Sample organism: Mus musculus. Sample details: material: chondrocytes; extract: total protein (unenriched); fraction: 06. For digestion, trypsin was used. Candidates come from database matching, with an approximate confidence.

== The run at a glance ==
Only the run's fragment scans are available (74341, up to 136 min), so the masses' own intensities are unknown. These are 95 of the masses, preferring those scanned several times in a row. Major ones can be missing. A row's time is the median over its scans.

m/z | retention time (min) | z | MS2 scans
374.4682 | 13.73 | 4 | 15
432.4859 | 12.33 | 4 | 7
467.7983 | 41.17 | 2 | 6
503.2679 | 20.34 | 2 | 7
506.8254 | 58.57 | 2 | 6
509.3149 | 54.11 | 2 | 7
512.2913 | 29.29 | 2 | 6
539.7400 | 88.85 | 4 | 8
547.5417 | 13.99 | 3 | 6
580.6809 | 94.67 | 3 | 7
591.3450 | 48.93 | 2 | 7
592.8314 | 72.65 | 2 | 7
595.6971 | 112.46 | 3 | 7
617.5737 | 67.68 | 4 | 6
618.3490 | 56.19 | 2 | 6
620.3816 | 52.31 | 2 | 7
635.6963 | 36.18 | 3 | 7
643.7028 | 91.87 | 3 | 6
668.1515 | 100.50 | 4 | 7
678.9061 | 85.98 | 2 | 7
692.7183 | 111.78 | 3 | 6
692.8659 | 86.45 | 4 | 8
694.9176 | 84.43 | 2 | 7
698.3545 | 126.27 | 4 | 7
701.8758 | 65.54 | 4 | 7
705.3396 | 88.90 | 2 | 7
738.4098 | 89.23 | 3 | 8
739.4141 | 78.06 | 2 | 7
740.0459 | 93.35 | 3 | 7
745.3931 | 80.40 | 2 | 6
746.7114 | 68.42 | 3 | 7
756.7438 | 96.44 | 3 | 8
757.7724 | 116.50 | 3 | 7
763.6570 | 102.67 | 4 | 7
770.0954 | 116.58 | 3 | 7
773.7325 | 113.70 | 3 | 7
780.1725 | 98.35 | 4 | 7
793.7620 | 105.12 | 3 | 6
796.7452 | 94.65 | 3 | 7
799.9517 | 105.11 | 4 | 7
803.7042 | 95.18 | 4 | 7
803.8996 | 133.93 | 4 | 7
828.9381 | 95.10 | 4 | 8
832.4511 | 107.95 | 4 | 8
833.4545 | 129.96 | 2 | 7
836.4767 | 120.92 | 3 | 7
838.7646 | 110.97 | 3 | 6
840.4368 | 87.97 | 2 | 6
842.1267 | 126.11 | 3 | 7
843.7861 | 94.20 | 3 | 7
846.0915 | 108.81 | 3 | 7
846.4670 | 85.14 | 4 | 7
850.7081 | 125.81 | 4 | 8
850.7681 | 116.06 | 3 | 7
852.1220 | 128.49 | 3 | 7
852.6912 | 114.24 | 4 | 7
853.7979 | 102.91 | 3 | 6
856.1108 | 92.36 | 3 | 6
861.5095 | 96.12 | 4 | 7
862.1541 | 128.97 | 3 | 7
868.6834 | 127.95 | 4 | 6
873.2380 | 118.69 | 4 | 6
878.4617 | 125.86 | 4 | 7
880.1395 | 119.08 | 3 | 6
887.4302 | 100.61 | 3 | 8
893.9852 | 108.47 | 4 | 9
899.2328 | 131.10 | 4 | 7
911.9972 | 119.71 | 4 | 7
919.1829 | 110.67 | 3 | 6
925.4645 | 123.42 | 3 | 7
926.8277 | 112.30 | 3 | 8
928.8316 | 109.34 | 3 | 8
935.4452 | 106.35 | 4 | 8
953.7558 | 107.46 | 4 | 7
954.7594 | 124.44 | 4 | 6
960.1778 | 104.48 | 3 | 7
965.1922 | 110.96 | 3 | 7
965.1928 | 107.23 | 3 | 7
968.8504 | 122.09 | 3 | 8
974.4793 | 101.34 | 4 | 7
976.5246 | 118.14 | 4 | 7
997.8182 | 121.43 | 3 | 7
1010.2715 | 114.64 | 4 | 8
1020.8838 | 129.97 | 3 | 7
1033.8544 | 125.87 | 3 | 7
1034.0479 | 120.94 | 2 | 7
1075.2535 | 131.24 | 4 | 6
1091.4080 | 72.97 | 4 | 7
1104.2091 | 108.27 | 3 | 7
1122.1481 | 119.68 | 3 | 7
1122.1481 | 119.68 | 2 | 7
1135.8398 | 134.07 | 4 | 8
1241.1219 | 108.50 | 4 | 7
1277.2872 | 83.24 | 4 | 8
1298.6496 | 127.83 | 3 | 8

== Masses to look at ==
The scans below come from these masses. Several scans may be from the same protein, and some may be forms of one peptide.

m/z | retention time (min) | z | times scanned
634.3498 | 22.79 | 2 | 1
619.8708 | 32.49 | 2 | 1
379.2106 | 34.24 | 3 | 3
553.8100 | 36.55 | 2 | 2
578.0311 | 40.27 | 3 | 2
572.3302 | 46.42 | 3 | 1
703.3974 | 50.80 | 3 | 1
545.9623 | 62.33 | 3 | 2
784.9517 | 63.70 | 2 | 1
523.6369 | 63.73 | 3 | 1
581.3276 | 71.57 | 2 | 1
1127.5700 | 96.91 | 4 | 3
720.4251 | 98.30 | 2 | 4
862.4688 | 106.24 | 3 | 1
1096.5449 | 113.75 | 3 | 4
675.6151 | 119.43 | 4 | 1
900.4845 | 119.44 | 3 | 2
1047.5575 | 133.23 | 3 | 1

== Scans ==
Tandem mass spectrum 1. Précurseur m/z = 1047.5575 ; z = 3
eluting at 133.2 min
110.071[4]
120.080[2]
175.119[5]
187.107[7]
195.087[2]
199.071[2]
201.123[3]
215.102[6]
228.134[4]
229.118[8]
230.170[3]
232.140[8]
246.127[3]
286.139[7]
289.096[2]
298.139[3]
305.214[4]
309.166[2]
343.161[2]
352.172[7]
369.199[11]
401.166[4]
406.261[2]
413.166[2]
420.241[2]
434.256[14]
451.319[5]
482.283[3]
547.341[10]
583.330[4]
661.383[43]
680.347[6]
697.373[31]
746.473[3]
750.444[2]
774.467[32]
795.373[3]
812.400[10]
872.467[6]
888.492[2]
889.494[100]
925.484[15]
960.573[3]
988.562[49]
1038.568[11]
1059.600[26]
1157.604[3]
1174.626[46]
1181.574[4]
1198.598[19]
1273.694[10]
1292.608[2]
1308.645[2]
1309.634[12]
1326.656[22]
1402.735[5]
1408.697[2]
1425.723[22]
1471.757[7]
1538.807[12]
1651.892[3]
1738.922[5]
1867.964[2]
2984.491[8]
Top hit: (+304.21)-ELNIDVADVESLLVQC(+57.02)ILDNTIHGR
Certainty: 99%
Peak annotations: 110.071 H immonium, 175.119 y1, 187.107 int(DV-CO), 195.087 int(HG), 201.123 int(SL), 215.102 int(DV), 228.134 int(LN), 229.118 int(ID), 232.140 y2, 286.139 int(DVA), 289.096 int(QC(+57.02)), 305.214 tag ion, 343.161 int(NID), 352.172 y3-NH3, 369.199 y3, 401.166 int(DVAD), 406.261 a1, 434.256 b1, 482.283 y4, 547.341 b2, 583.330 y5, 661.383 b3, 680.347 y6-NH3, 697.373 y6, 746.473 a4, 774.467 b4, 795.373 y7-NH3, 812.400 y7, 872.467 b5-NH3, 889.494 b5, 925.484 y8, 960.573 a6, 988.562 b6, 1038.568 y9, 1059.600 b7, 1157.604 b8-NH3, 1174.626 b8, 1181.574 y10-NH3, 1198.598 y10, 1273.694 b9, 1308.645 y11-H2O, 1309.634 y11-NH3, 1326.656 y11, 1402.735 b10, 1408.697 y12-NH3, 1425.723 y12, 1471.757 b11-H2O, 1538.807 y13, 1651.892 y14, 1738.922 y15, 1867.964 y16

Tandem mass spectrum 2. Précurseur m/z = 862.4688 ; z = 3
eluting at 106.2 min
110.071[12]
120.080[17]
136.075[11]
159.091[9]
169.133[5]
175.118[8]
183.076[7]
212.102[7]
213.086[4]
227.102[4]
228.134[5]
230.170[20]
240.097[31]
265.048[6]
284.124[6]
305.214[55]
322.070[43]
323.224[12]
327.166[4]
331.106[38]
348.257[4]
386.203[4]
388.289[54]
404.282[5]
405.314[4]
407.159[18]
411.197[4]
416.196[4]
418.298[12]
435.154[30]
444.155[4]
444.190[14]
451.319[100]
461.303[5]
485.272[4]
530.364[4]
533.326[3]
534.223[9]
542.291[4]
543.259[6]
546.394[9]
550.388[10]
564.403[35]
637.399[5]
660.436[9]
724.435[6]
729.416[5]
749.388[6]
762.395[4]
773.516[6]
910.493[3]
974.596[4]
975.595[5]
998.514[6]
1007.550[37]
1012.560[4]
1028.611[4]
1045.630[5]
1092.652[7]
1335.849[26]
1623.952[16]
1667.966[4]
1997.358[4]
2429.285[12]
Top hit: no confident match

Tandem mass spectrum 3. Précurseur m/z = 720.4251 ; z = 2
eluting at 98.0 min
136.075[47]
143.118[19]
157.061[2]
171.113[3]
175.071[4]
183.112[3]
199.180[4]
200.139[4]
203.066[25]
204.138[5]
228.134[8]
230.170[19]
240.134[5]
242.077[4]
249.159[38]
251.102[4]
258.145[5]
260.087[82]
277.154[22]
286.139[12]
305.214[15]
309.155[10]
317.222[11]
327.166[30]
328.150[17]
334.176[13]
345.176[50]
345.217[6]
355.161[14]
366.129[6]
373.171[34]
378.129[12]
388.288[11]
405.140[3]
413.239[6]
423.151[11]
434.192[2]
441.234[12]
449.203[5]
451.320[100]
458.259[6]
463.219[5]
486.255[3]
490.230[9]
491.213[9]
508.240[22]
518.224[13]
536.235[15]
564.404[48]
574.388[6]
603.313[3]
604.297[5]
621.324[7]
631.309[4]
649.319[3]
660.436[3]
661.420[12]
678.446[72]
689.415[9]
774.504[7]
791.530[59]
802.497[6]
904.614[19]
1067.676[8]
Top hit: SDGIYIINLK(+304.21)
Certainty: 99%
Peak annotations: 136.075 Y immonium, 143.118 int(GI-CO), 171.113 int(GI), 175.071 a2, 200.139 int(IN-CO), 203.066 b2, 228.134 int(IN), 242.077 b3-H2O, 249.159 int(IY-CO), 260.087 b3, 277.154 int(IY), 286.139 int(DGI), 305.214 tag ion, 334.176 int(GIY), 345.176 a4, 355.161 b4-H2O, 373.171 b4, 449.203 int(DGIY), 451.320 y1, 508.240 a5, 518.224 b5-H2O, 536.235 b5, 564.404 y2, 621.324 a6, 631.309 b6-H2O, 649.319 b6, 660.436 y3-H2O, 661.420 y3-NH3, 678.446 y3, 774.504 y4-NH3, 791.530 y4, 904.614 y5, 1067.676 y6

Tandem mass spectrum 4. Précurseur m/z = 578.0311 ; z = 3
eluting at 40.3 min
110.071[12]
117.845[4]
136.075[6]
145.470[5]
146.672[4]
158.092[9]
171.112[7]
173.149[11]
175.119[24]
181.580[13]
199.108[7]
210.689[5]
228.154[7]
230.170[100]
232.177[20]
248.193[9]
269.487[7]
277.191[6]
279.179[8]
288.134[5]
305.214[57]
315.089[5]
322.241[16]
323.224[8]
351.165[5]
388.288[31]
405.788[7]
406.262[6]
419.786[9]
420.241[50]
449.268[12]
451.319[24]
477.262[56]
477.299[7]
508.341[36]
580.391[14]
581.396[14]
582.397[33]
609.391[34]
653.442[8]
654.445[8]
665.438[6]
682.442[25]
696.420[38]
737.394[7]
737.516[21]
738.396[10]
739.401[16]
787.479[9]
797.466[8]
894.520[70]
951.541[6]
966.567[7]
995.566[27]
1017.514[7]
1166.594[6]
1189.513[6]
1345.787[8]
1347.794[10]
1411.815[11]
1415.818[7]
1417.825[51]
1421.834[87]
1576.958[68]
Top hit: (+304.21)-K(+304.21)TPTSTGK(+304.21)
Certainty: 99%
Peak annotations: 305.214 tag ion, 419.786 b2++, 451.319 y1, 508.341 y2, 609.391 y3, 696.420 y4, 737.516 b1, 797.466 y5, 894.520 y6, 995.566 y7

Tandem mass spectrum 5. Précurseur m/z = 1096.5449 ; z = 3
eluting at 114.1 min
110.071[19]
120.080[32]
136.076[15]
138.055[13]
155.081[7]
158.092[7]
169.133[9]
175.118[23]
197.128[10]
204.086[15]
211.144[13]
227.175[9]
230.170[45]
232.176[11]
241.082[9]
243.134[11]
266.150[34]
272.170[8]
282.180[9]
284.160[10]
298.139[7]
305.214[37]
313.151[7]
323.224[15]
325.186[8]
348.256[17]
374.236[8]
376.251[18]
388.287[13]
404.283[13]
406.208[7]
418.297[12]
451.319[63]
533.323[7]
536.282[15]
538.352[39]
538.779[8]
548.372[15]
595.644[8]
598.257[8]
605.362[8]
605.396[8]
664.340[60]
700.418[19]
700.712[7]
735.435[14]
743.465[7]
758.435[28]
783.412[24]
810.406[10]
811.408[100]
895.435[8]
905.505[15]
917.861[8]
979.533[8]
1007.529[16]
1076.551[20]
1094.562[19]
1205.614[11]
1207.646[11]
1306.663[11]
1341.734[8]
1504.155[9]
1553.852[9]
Top hit: (+304.21)-AC(+57.02)QFPVSLLEEC(+57.02)SGVTDANFGYSK(+304.21)
Certainty: 99%
Peak annotations: 120.080 F immonium, 136.076 Y immonium, 169.133 int(PV-CO), 197.128 int(PV), 227.175 int(LL), 243.134 int(LE), 266.150 int(PVS-H2O), 284.160 int(PVS), 305.214 tag ion, 348.256 a1, 376.251 b1, 451.319 y1, 536.282 b2, 538.352 y2, 664.340 b3, 758.435 y4, 783.412 a4, 811.408 b4, 905.505 y5, 979.533 a6, 1007.529 b6, 1076.551 b7-H2O, 1094.562 b7, 1205.614 y8, 1207.646 b8, 1306.663 y9

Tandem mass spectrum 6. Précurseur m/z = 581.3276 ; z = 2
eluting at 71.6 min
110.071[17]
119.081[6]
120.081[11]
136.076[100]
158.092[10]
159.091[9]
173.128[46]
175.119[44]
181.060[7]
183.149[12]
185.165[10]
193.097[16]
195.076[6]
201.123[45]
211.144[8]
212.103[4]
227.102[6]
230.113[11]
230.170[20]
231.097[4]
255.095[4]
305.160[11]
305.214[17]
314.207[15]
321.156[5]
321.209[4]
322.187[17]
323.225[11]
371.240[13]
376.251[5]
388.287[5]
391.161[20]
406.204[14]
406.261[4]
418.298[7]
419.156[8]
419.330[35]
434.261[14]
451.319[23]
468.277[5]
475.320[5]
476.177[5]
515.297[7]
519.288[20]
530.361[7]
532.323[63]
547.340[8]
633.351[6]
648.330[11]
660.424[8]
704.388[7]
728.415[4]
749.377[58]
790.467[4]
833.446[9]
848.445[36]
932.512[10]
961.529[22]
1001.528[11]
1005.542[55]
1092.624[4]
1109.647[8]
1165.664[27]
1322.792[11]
Top hit: no confident match

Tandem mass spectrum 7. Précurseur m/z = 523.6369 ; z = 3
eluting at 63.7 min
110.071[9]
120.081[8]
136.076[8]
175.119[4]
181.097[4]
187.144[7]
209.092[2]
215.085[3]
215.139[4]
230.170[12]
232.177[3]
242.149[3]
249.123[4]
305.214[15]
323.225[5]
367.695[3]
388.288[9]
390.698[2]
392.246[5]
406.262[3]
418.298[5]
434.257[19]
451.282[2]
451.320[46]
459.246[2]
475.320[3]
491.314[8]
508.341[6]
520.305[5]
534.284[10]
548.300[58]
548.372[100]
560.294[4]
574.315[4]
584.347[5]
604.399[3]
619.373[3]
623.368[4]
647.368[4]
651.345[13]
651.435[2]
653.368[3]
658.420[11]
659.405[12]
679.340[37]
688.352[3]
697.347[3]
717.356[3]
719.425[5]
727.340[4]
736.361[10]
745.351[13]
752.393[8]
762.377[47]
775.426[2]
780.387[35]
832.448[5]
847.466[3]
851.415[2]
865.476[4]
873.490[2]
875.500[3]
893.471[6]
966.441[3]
Top hit: (+304.21)-ENMTLQPK(+304.21)
Certainty: 99%
Peak annotations: 187.144 int(TL-CO), 215.139 int(TL), 242.149 int(LQ), 305.214 tag ion, 406.262 a1, 434.257 b1, 451.320 y1, 520.305 a2, 548.300 b2, 548.372 y2, 651.345 a3, 658.420 y3-H2O, 659.405 y3-NH3, 679.340 b3, 752.393 a4, 762.377 b4-H2O, 780.387 b4, 865.476 a5, 893.471 b5

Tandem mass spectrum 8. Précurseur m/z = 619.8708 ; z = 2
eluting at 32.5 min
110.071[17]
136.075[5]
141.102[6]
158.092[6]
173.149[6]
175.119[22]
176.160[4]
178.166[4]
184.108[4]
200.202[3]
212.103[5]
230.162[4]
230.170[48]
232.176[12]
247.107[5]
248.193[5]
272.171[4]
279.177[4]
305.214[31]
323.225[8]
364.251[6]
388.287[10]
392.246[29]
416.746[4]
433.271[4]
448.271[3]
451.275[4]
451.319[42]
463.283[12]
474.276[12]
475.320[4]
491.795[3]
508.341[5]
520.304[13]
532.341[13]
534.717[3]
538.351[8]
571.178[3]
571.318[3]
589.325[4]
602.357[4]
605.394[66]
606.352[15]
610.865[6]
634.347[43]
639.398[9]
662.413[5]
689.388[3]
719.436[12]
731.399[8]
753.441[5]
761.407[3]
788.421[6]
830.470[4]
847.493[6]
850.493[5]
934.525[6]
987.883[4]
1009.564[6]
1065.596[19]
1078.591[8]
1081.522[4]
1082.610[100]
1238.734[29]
Top hit: (+304.21)-SAGNPGK(+304.21)
Certainty: 99%
Peak annotations: 305.214 tag ion, 364.251 a1, 392.246 b1, 451.319 y1, 463.283 b2, 508.341 y2, 520.304 b3, 605.394 y3, 606.352 a4, 610.865 precursor-H2O++, 634.347 b4, 719.436 y4, 731.399 b5, 788.421 b6, 830.470 y6-NH3, 847.493 y6, 1238.734 precursor

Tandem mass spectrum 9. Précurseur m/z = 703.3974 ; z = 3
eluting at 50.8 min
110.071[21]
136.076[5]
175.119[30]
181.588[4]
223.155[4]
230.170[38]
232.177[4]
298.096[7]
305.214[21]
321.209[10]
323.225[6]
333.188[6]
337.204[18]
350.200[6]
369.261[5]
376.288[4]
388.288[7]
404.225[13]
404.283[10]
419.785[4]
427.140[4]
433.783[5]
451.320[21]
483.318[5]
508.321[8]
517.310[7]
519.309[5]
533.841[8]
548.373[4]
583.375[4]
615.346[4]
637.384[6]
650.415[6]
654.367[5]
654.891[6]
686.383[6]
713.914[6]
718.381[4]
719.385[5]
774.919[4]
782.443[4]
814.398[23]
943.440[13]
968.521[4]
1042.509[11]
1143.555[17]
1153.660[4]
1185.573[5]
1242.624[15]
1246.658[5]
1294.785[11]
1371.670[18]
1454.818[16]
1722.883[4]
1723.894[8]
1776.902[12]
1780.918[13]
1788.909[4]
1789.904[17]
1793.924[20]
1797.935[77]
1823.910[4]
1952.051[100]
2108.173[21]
Top hit: (+304.21)-K(+304.21)EVTVEC(+57.02)HIAGTR
Certainty: 99%
Peak annotations: 110.071 H immonium, 175.119 y1, 305.214 tag ion, 333.188 y3, 369.261 b1++, 404.225 y4, 427.140 int(EC(+57.02)H), 433.783 b2++, 483.318 b3++, 517.310 y5, 533.841 b4++, 583.375 b5++, 654.367 y6, 814.398 y7, 943.440 y8, 1042.509 y9, 1143.555 y10, 1242.624 y11, 1294.785 b6, 1371.670 y12, 1454.818 b7, 2108.173 precursor

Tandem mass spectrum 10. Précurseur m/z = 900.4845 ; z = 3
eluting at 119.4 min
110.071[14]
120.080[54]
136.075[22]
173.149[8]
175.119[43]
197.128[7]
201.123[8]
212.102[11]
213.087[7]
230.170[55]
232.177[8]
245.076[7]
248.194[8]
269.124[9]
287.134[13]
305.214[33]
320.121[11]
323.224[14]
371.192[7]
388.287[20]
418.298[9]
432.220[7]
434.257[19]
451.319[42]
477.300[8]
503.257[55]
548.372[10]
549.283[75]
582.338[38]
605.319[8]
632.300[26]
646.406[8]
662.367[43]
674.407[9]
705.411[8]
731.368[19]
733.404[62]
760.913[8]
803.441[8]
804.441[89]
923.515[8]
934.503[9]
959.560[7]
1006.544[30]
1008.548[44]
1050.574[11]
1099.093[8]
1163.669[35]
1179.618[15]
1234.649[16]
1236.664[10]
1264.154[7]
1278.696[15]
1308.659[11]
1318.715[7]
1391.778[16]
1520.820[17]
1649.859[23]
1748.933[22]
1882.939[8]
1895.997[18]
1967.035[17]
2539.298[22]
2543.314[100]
Top hit: (+304.21)-EDLAAFVEELDK(+304.21)VEAQER
Certainty: 99%
Peak annotations: 120.080 F immonium, 175.119 y1, 287.134 y2-NH3, 305.214 tag ion, 371.192 int(DLAA), 432.220 y3, 434.257 b1, 503.257 y4, 549.283 b2, 582.338 y7++, 632.300 y5, 662.367 b3, 705.411 a4, 731.368 y6, 733.404 b4, 760.913 y10++, 804.441 b5, 1050.574 b7, 1099.093 b14++, 1163.669 y7, 1179.618 b8, 1278.696 y8, 1308.659 b9, 1391.778 y9, 1520.820 y10, 1649.859 y11, 1748.933 y12, 1895.997 y13, 1967.035 y14

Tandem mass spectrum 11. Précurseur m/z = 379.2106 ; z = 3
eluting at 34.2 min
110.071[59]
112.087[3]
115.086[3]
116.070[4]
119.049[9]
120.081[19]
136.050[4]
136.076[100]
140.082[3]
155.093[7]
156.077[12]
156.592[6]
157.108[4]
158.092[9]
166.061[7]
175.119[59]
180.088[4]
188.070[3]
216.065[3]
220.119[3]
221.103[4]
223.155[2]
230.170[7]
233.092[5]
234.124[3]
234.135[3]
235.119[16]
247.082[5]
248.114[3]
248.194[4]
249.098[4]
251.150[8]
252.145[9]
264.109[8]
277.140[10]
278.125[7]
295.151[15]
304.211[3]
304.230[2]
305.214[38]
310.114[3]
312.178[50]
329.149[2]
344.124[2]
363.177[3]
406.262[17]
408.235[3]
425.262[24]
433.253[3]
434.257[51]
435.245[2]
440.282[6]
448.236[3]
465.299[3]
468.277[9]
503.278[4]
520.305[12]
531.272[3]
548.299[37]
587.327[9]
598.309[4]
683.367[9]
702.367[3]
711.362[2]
Top hit: (+304.21)-YEGGIHR
Certainty: 80%
Peak annotations: 110.071 H immonium, 112.087 R-NH3 immonium, 136.076 Y immonium, 156.592 y2++, 157.108 y1-H2O, 158.092 y1-NH3, 175.119 y1, 223.155 int(IH-CO), 251.150 int(IH), 295.151 y2-NH3, 305.214 tag ion, 312.178 y2, 408.235 y3-NH3, 425.262 y3, 440.282 a1, 468.277 b1, 683.367 a4, 711.362 b4

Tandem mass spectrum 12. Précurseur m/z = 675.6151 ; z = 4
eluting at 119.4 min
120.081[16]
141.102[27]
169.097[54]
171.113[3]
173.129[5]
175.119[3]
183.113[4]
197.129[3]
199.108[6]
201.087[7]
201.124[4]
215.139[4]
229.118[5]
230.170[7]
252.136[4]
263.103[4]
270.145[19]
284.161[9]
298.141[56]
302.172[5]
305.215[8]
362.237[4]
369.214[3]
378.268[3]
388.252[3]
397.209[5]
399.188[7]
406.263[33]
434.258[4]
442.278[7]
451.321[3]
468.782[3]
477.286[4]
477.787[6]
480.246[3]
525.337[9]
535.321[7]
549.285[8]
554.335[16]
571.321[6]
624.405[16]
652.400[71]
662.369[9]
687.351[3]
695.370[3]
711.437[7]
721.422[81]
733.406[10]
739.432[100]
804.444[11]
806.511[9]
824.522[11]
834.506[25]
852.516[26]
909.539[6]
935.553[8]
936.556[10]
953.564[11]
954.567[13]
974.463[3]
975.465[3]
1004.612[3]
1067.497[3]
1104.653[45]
The same neutral mass as scan 10, in a different charge state and at about the same time. Shared peaks include that scan's b1, b2, b3, b4, b5 and y1.
Top hit: (+304.21)-EDLAAFVEELDK(+304.21)VEAQER
Certainty: 90%
Peak annotations: 120.081 F immonium, 175.119 y1, 252.136 y4++, 305.215 tag ion, 406.263 a1, 434.258 b1, 549.285 b2, 662.369 b3, 733.406 b4, 804.444 b5

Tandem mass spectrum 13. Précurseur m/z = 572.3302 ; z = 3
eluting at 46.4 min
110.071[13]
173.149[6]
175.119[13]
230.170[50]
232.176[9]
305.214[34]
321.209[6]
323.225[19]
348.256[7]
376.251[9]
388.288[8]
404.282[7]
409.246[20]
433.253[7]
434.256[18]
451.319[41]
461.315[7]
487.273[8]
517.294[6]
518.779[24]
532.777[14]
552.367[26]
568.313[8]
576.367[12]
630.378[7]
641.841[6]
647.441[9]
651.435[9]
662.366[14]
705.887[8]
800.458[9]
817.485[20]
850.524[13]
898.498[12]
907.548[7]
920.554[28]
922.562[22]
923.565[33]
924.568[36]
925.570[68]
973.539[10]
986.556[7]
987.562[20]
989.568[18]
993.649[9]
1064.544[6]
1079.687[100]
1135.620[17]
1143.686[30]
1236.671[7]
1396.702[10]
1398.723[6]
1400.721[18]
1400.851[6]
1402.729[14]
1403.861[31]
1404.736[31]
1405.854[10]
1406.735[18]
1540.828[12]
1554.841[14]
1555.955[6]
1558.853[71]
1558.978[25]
Top hit: (+304.21)-RQLDSC(+57.02)VTK(+304.21)
Certainty: 90%
Peak annotations: 305.214 tag ion, 409.246 b4++, 451.319 y1, 461.315 b1, 532.777 b6++, 552.367 y2, 651.435 y3, 800.458 b4-NH3, 817.485 b4, 898.498 y5, 1064.544 b6

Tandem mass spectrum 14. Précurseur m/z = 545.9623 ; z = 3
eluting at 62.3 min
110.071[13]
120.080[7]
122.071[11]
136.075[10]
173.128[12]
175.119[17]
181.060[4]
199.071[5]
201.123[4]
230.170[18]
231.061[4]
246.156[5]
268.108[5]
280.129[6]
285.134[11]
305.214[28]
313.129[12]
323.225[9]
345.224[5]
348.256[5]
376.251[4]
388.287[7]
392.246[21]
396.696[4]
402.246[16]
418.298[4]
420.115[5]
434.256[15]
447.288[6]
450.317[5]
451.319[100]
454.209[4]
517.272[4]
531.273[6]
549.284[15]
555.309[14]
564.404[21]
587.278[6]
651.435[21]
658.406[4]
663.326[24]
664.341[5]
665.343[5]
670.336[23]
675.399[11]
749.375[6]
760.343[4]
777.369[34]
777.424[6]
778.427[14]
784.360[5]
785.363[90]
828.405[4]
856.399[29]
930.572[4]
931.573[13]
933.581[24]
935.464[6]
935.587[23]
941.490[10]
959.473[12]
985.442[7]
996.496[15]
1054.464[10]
Top hit: (+304.21)-SYDDAESLK(+304.21)
Certainty: 99%
Peak annotations: 136.075 Y immonium, 173.128 int(SL-CO), 201.123 int(SL), 231.061 int(DD), 305.214 tag ion, 392.246 b1, 451.319 y1, 555.309 b2, 564.404 y2, 651.435 y3, 670.336 b3, 785.363 b4, 828.405 a5, 856.399 b5, 985.442 b6, 1054.464 b7-H2O

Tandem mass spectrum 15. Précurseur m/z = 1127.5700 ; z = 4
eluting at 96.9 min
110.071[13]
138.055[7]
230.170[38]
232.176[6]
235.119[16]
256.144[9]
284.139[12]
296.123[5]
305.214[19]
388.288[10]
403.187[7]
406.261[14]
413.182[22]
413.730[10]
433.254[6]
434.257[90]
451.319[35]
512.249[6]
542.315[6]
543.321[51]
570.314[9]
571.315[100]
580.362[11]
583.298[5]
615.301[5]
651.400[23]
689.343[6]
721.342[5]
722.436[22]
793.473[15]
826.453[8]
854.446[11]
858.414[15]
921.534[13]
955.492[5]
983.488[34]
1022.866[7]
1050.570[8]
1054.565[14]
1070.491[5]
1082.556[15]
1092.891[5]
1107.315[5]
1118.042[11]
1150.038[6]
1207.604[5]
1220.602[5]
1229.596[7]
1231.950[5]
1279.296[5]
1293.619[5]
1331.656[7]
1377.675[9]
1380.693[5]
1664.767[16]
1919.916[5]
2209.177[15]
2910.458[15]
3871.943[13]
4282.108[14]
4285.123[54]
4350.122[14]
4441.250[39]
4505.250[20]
Top hit: (+304.21)-EHPWEVM(+15.99)PDLYFYRDPEEIEK(+304.21)EEQAAAEK(+304.21)
Certainty: 99%
Peak annotations: 110.071 H immonium, 235.119 int(HP), 256.144 int(PW-CO), 284.139 int(PW), 305.214 tag ion, 406.261 a1, 413.182 int(PWE), 434.257 b1, 451.319 y1, 512.249 int(PWEV), 543.321 a2, 571.315 b2, 580.362 y2, 615.301 b7++, 651.400 y3, 721.342 b9++, 722.436 y4, 793.473 y5, 826.453 a4, 854.446 b4, 921.534 y6, 955.492 a5, 983.488 b5, 1022.866 y20+++, 1050.570 y7, 1054.565 a6, 1082.556 b6, 1150.038 b15++, 1229.596 b7, 1377.675 b9-CH4SO, 1919.916 b26-H2O++, 2209.177 y14

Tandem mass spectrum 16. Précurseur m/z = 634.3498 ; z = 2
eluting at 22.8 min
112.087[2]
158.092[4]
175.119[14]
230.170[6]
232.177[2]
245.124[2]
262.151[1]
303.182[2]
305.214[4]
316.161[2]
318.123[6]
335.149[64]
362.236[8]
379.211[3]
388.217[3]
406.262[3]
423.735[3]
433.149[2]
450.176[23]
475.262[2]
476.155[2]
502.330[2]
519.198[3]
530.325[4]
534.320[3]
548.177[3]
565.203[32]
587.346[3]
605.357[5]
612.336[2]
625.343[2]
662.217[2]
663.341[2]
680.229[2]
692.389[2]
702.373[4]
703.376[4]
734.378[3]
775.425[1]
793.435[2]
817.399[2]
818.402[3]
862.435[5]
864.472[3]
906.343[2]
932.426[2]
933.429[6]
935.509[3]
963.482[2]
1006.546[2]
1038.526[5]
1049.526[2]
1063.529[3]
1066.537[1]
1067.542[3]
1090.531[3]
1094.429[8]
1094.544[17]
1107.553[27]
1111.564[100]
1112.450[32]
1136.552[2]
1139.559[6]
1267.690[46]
Top hit: (+304.21)-TQASTAAASR
Certainty: 90%
Peak annotations: 112.087 R-NH3 immonium, 158.092 y1-NH3, 175.119 y1, 245.124 y2-NH3, 262.151 y2, 305.214 tag ion, 316.161 y3-NH3, 406.262 b1, 475.262 y5, 534.320 b2, 587.346 b3-H2O, 605.357 b3, 625.343 precursor-H2O++, 663.341 y7, 692.389 b4, 734.378 y8, 775.425 b5-H2O, 793.435 b5, 862.435 y9, 864.472 b6, 935.509 b7, 1006.546 b8, 1267.690 precursor

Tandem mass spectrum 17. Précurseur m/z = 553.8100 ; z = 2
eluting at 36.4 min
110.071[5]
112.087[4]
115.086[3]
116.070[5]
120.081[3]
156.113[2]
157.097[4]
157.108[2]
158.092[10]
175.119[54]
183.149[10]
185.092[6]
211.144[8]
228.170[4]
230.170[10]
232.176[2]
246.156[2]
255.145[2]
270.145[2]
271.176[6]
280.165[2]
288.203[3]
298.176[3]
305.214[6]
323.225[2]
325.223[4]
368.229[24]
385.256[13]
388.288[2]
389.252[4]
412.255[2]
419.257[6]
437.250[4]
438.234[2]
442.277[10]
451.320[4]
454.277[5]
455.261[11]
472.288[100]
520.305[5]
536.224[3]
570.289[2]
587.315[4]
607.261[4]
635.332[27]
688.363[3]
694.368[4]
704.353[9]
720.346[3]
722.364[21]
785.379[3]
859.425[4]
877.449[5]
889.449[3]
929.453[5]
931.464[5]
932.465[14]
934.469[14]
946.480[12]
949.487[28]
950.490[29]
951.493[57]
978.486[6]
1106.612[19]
Top hit: (+304.21)-NTDSPLR
Certainty: 99%
Peak annotations: 112.087 R-NH3 immonium, 157.097 int(SP-CO), 157.108 y1-H2O, 158.092 y1-NH3, 175.119 y1, 183.149 int(PL-CO), 185.092 int(SP), 211.144 int(PL), 271.176 y2-NH3, 280.165 int(SPL-H2O), 288.203 y2, 298.176 int(SPL), 305.214 tag ion, 368.229 y3-NH3, 385.256 y3, 419.257 b1, 454.277 y4-H2O, 455.261 y4-NH3, 472.288 y4, 520.305 b2, 570.289 y5-NH3, 587.315 y5, 635.332 b3, 688.363 y6, 694.368 a4, 704.353 b4-H2O, 722.364 b4, 1106.612 precursor

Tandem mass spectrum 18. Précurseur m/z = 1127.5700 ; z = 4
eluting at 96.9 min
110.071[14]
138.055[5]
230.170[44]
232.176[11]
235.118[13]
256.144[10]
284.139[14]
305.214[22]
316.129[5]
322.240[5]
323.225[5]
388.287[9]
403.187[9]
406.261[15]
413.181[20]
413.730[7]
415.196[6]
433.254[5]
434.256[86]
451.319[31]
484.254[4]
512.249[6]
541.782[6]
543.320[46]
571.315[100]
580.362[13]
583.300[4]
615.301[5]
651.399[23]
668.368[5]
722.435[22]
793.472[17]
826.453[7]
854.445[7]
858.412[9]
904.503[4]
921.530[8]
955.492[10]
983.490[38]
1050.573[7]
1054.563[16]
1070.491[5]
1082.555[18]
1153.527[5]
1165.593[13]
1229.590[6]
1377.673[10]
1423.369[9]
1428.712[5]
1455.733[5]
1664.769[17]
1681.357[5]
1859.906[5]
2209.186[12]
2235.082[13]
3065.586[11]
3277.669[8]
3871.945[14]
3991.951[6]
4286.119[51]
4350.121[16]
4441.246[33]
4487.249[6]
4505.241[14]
Same precursor as scan 15 and at about the same time. Recurring here: scan 15's y1, y2, y3, y4, y5, y6, y7 and y14.
Top hit: (+304.21)-EHPWEVM(+15.99)PDLYFYRDPEEIEK(+304.21)EEQAAAEK(+304.21)
Certainty: 99%
Peak annotations: 110.071 H immonium, 235.118 int(HP), 256.144 int(PW-CO), 284.139 int(PW), 305.214 tag ion, 316.129 int(WE), 406.261 a1, 413.181 int(PWE), 415.196 int(WEV), 434.256 b1, 451.319 y1, 512.249 int(PWEV), 541.782 b6++, 543.320 a2, 571.315 b2, 580.362 y2, 615.301 b7++, 651.399 y3, 668.368 b3, 722.435 y4, 793.472 y5, 826.453 a4, 854.445 b4, 904.503 y6-NH3, 921.530 y6, 955.492 a5, 983.490 b5, 1050.573 y7, 1054.563 a6, 1082.555 b6, 1165.593 b7-CH4SO, 1229.590 b7, 1377.673 b9-CH4SO, 2209.186 y14, 2235.082 b15-CH4SO

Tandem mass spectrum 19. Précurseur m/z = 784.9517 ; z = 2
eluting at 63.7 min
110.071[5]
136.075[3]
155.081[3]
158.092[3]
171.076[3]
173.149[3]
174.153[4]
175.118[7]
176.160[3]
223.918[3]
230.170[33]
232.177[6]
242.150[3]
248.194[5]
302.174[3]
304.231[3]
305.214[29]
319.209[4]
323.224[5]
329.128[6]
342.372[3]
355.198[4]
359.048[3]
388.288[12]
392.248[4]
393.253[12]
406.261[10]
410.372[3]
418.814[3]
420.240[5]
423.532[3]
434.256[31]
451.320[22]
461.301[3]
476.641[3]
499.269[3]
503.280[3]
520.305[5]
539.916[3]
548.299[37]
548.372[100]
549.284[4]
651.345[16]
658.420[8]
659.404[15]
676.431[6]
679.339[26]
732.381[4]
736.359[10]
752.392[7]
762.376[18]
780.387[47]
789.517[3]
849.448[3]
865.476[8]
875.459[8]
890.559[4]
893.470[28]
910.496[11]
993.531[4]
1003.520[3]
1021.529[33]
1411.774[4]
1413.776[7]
The same neutral mass as scan 7, at another charge and at about the same time. Recurring here: that scan's b1, b2, b3, b4, b5, y1 and y2.
Top hit: (+304.21)-ENMTLQPK(+304.21)
Certainty: 99%
Peak annotations: 242.150 int(LQ), 305.214 tag ion, 406.261 a1, 434.256 b1, 451.320 y1, 520.305 a2, 548.299 b2, 548.372 y2, 651.345 a3, 658.420 y3-H2O, 659.404 y3-NH3, 676.431 y3, 679.339 b3, 752.392 a4, 762.376 b4-H2O, 780.387 b4, 789.517 y4, 865.476 a5, 875.459 b5-H2O, 890.559 y5, 893.470 b5, 993.531 a6, 1003.520 b6-H2O, 1021.529 b6

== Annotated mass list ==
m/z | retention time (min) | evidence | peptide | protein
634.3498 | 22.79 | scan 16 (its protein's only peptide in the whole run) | (+304.21)-TQASTAAASR | Ckap2l (rests on one peptide)
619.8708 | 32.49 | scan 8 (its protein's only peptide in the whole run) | (+304.21)-SAGNPGK(+304.21) | N4bp2 (rests on one peptide)
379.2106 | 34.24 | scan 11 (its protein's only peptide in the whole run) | (+304.21)-YEGGIHR (uncertain) | Mtrf1, if the peptide is right (rests on one peptide)
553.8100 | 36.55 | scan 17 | (+304.21)-NTDSPLR | Rpsa
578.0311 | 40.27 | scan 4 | (+304.21)-K(+304.21)TPTSTGK(+304.21) | Top2b
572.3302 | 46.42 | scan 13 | (+304.21)-RQLDSC(+57.02)VTK(+304.21) | Fam136a
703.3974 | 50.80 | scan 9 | (+304.21)-K(+304.21)EVTVEC(+57.02)HIAGTR | Atp1b3
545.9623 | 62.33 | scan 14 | (+304.21)-SYDDAESLK(+304.21) | Top2b
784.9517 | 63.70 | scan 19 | (+304.21)-ENMTLQPK(+304.21) | Top2b
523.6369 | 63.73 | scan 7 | (+304.21)-ENMTLQPK(+304.21) | Top2b
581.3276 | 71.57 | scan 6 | unassigned | -
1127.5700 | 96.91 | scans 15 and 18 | (+304.21)-EHPWEVM(+15.99)PDLYFYRDPEEIEK(+304.21)EEQAAAEK(+304.21) | Rpsa
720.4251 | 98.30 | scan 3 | SDGIYIINLK(+304.21) | Rpsa
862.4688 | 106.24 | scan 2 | unassigned | -
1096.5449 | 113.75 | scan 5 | (+304.21)-AC(+57.02)QFPVSLLEEC(+57.02)SGVTDANFGYSK(+304.21) | Atp1b3
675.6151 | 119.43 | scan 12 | (+304.21)-EDLAAFVEELDK(+304.21)VEAQER | Top2b
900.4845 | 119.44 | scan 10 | (+304.21)-EDLAAFVEELDK(+304.21)VEAQER | Top2b
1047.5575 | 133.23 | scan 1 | (+304.21)-ELNIDVADVESLLVQC(+57.02)ILDNTIHGR | Cops2

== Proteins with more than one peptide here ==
- Scans 3, 15, 17 and 18: 3 peptides of Small ribosomal subunit protein uS2 (Rpsa, P14206). These scans cover residues 43-52, 149-155 and 192-220 of its 295 residues.
- Scans 4, 7, 10, 12, 14 and 19: 4 peptides of DNA topoisomerase 2-beta (Top2b, Q64511). These scans cover residues 388-395, 530-538, 1175-1192 and 1304-1311 of its 1612 residues.
- Scans 5 and 9: 2 peptides of Sodium/potassium-transporting ATPase subunit beta-3 (Atp1b3, P97370). These scans cover residues 143-166 and 243-255 of its 278 residues.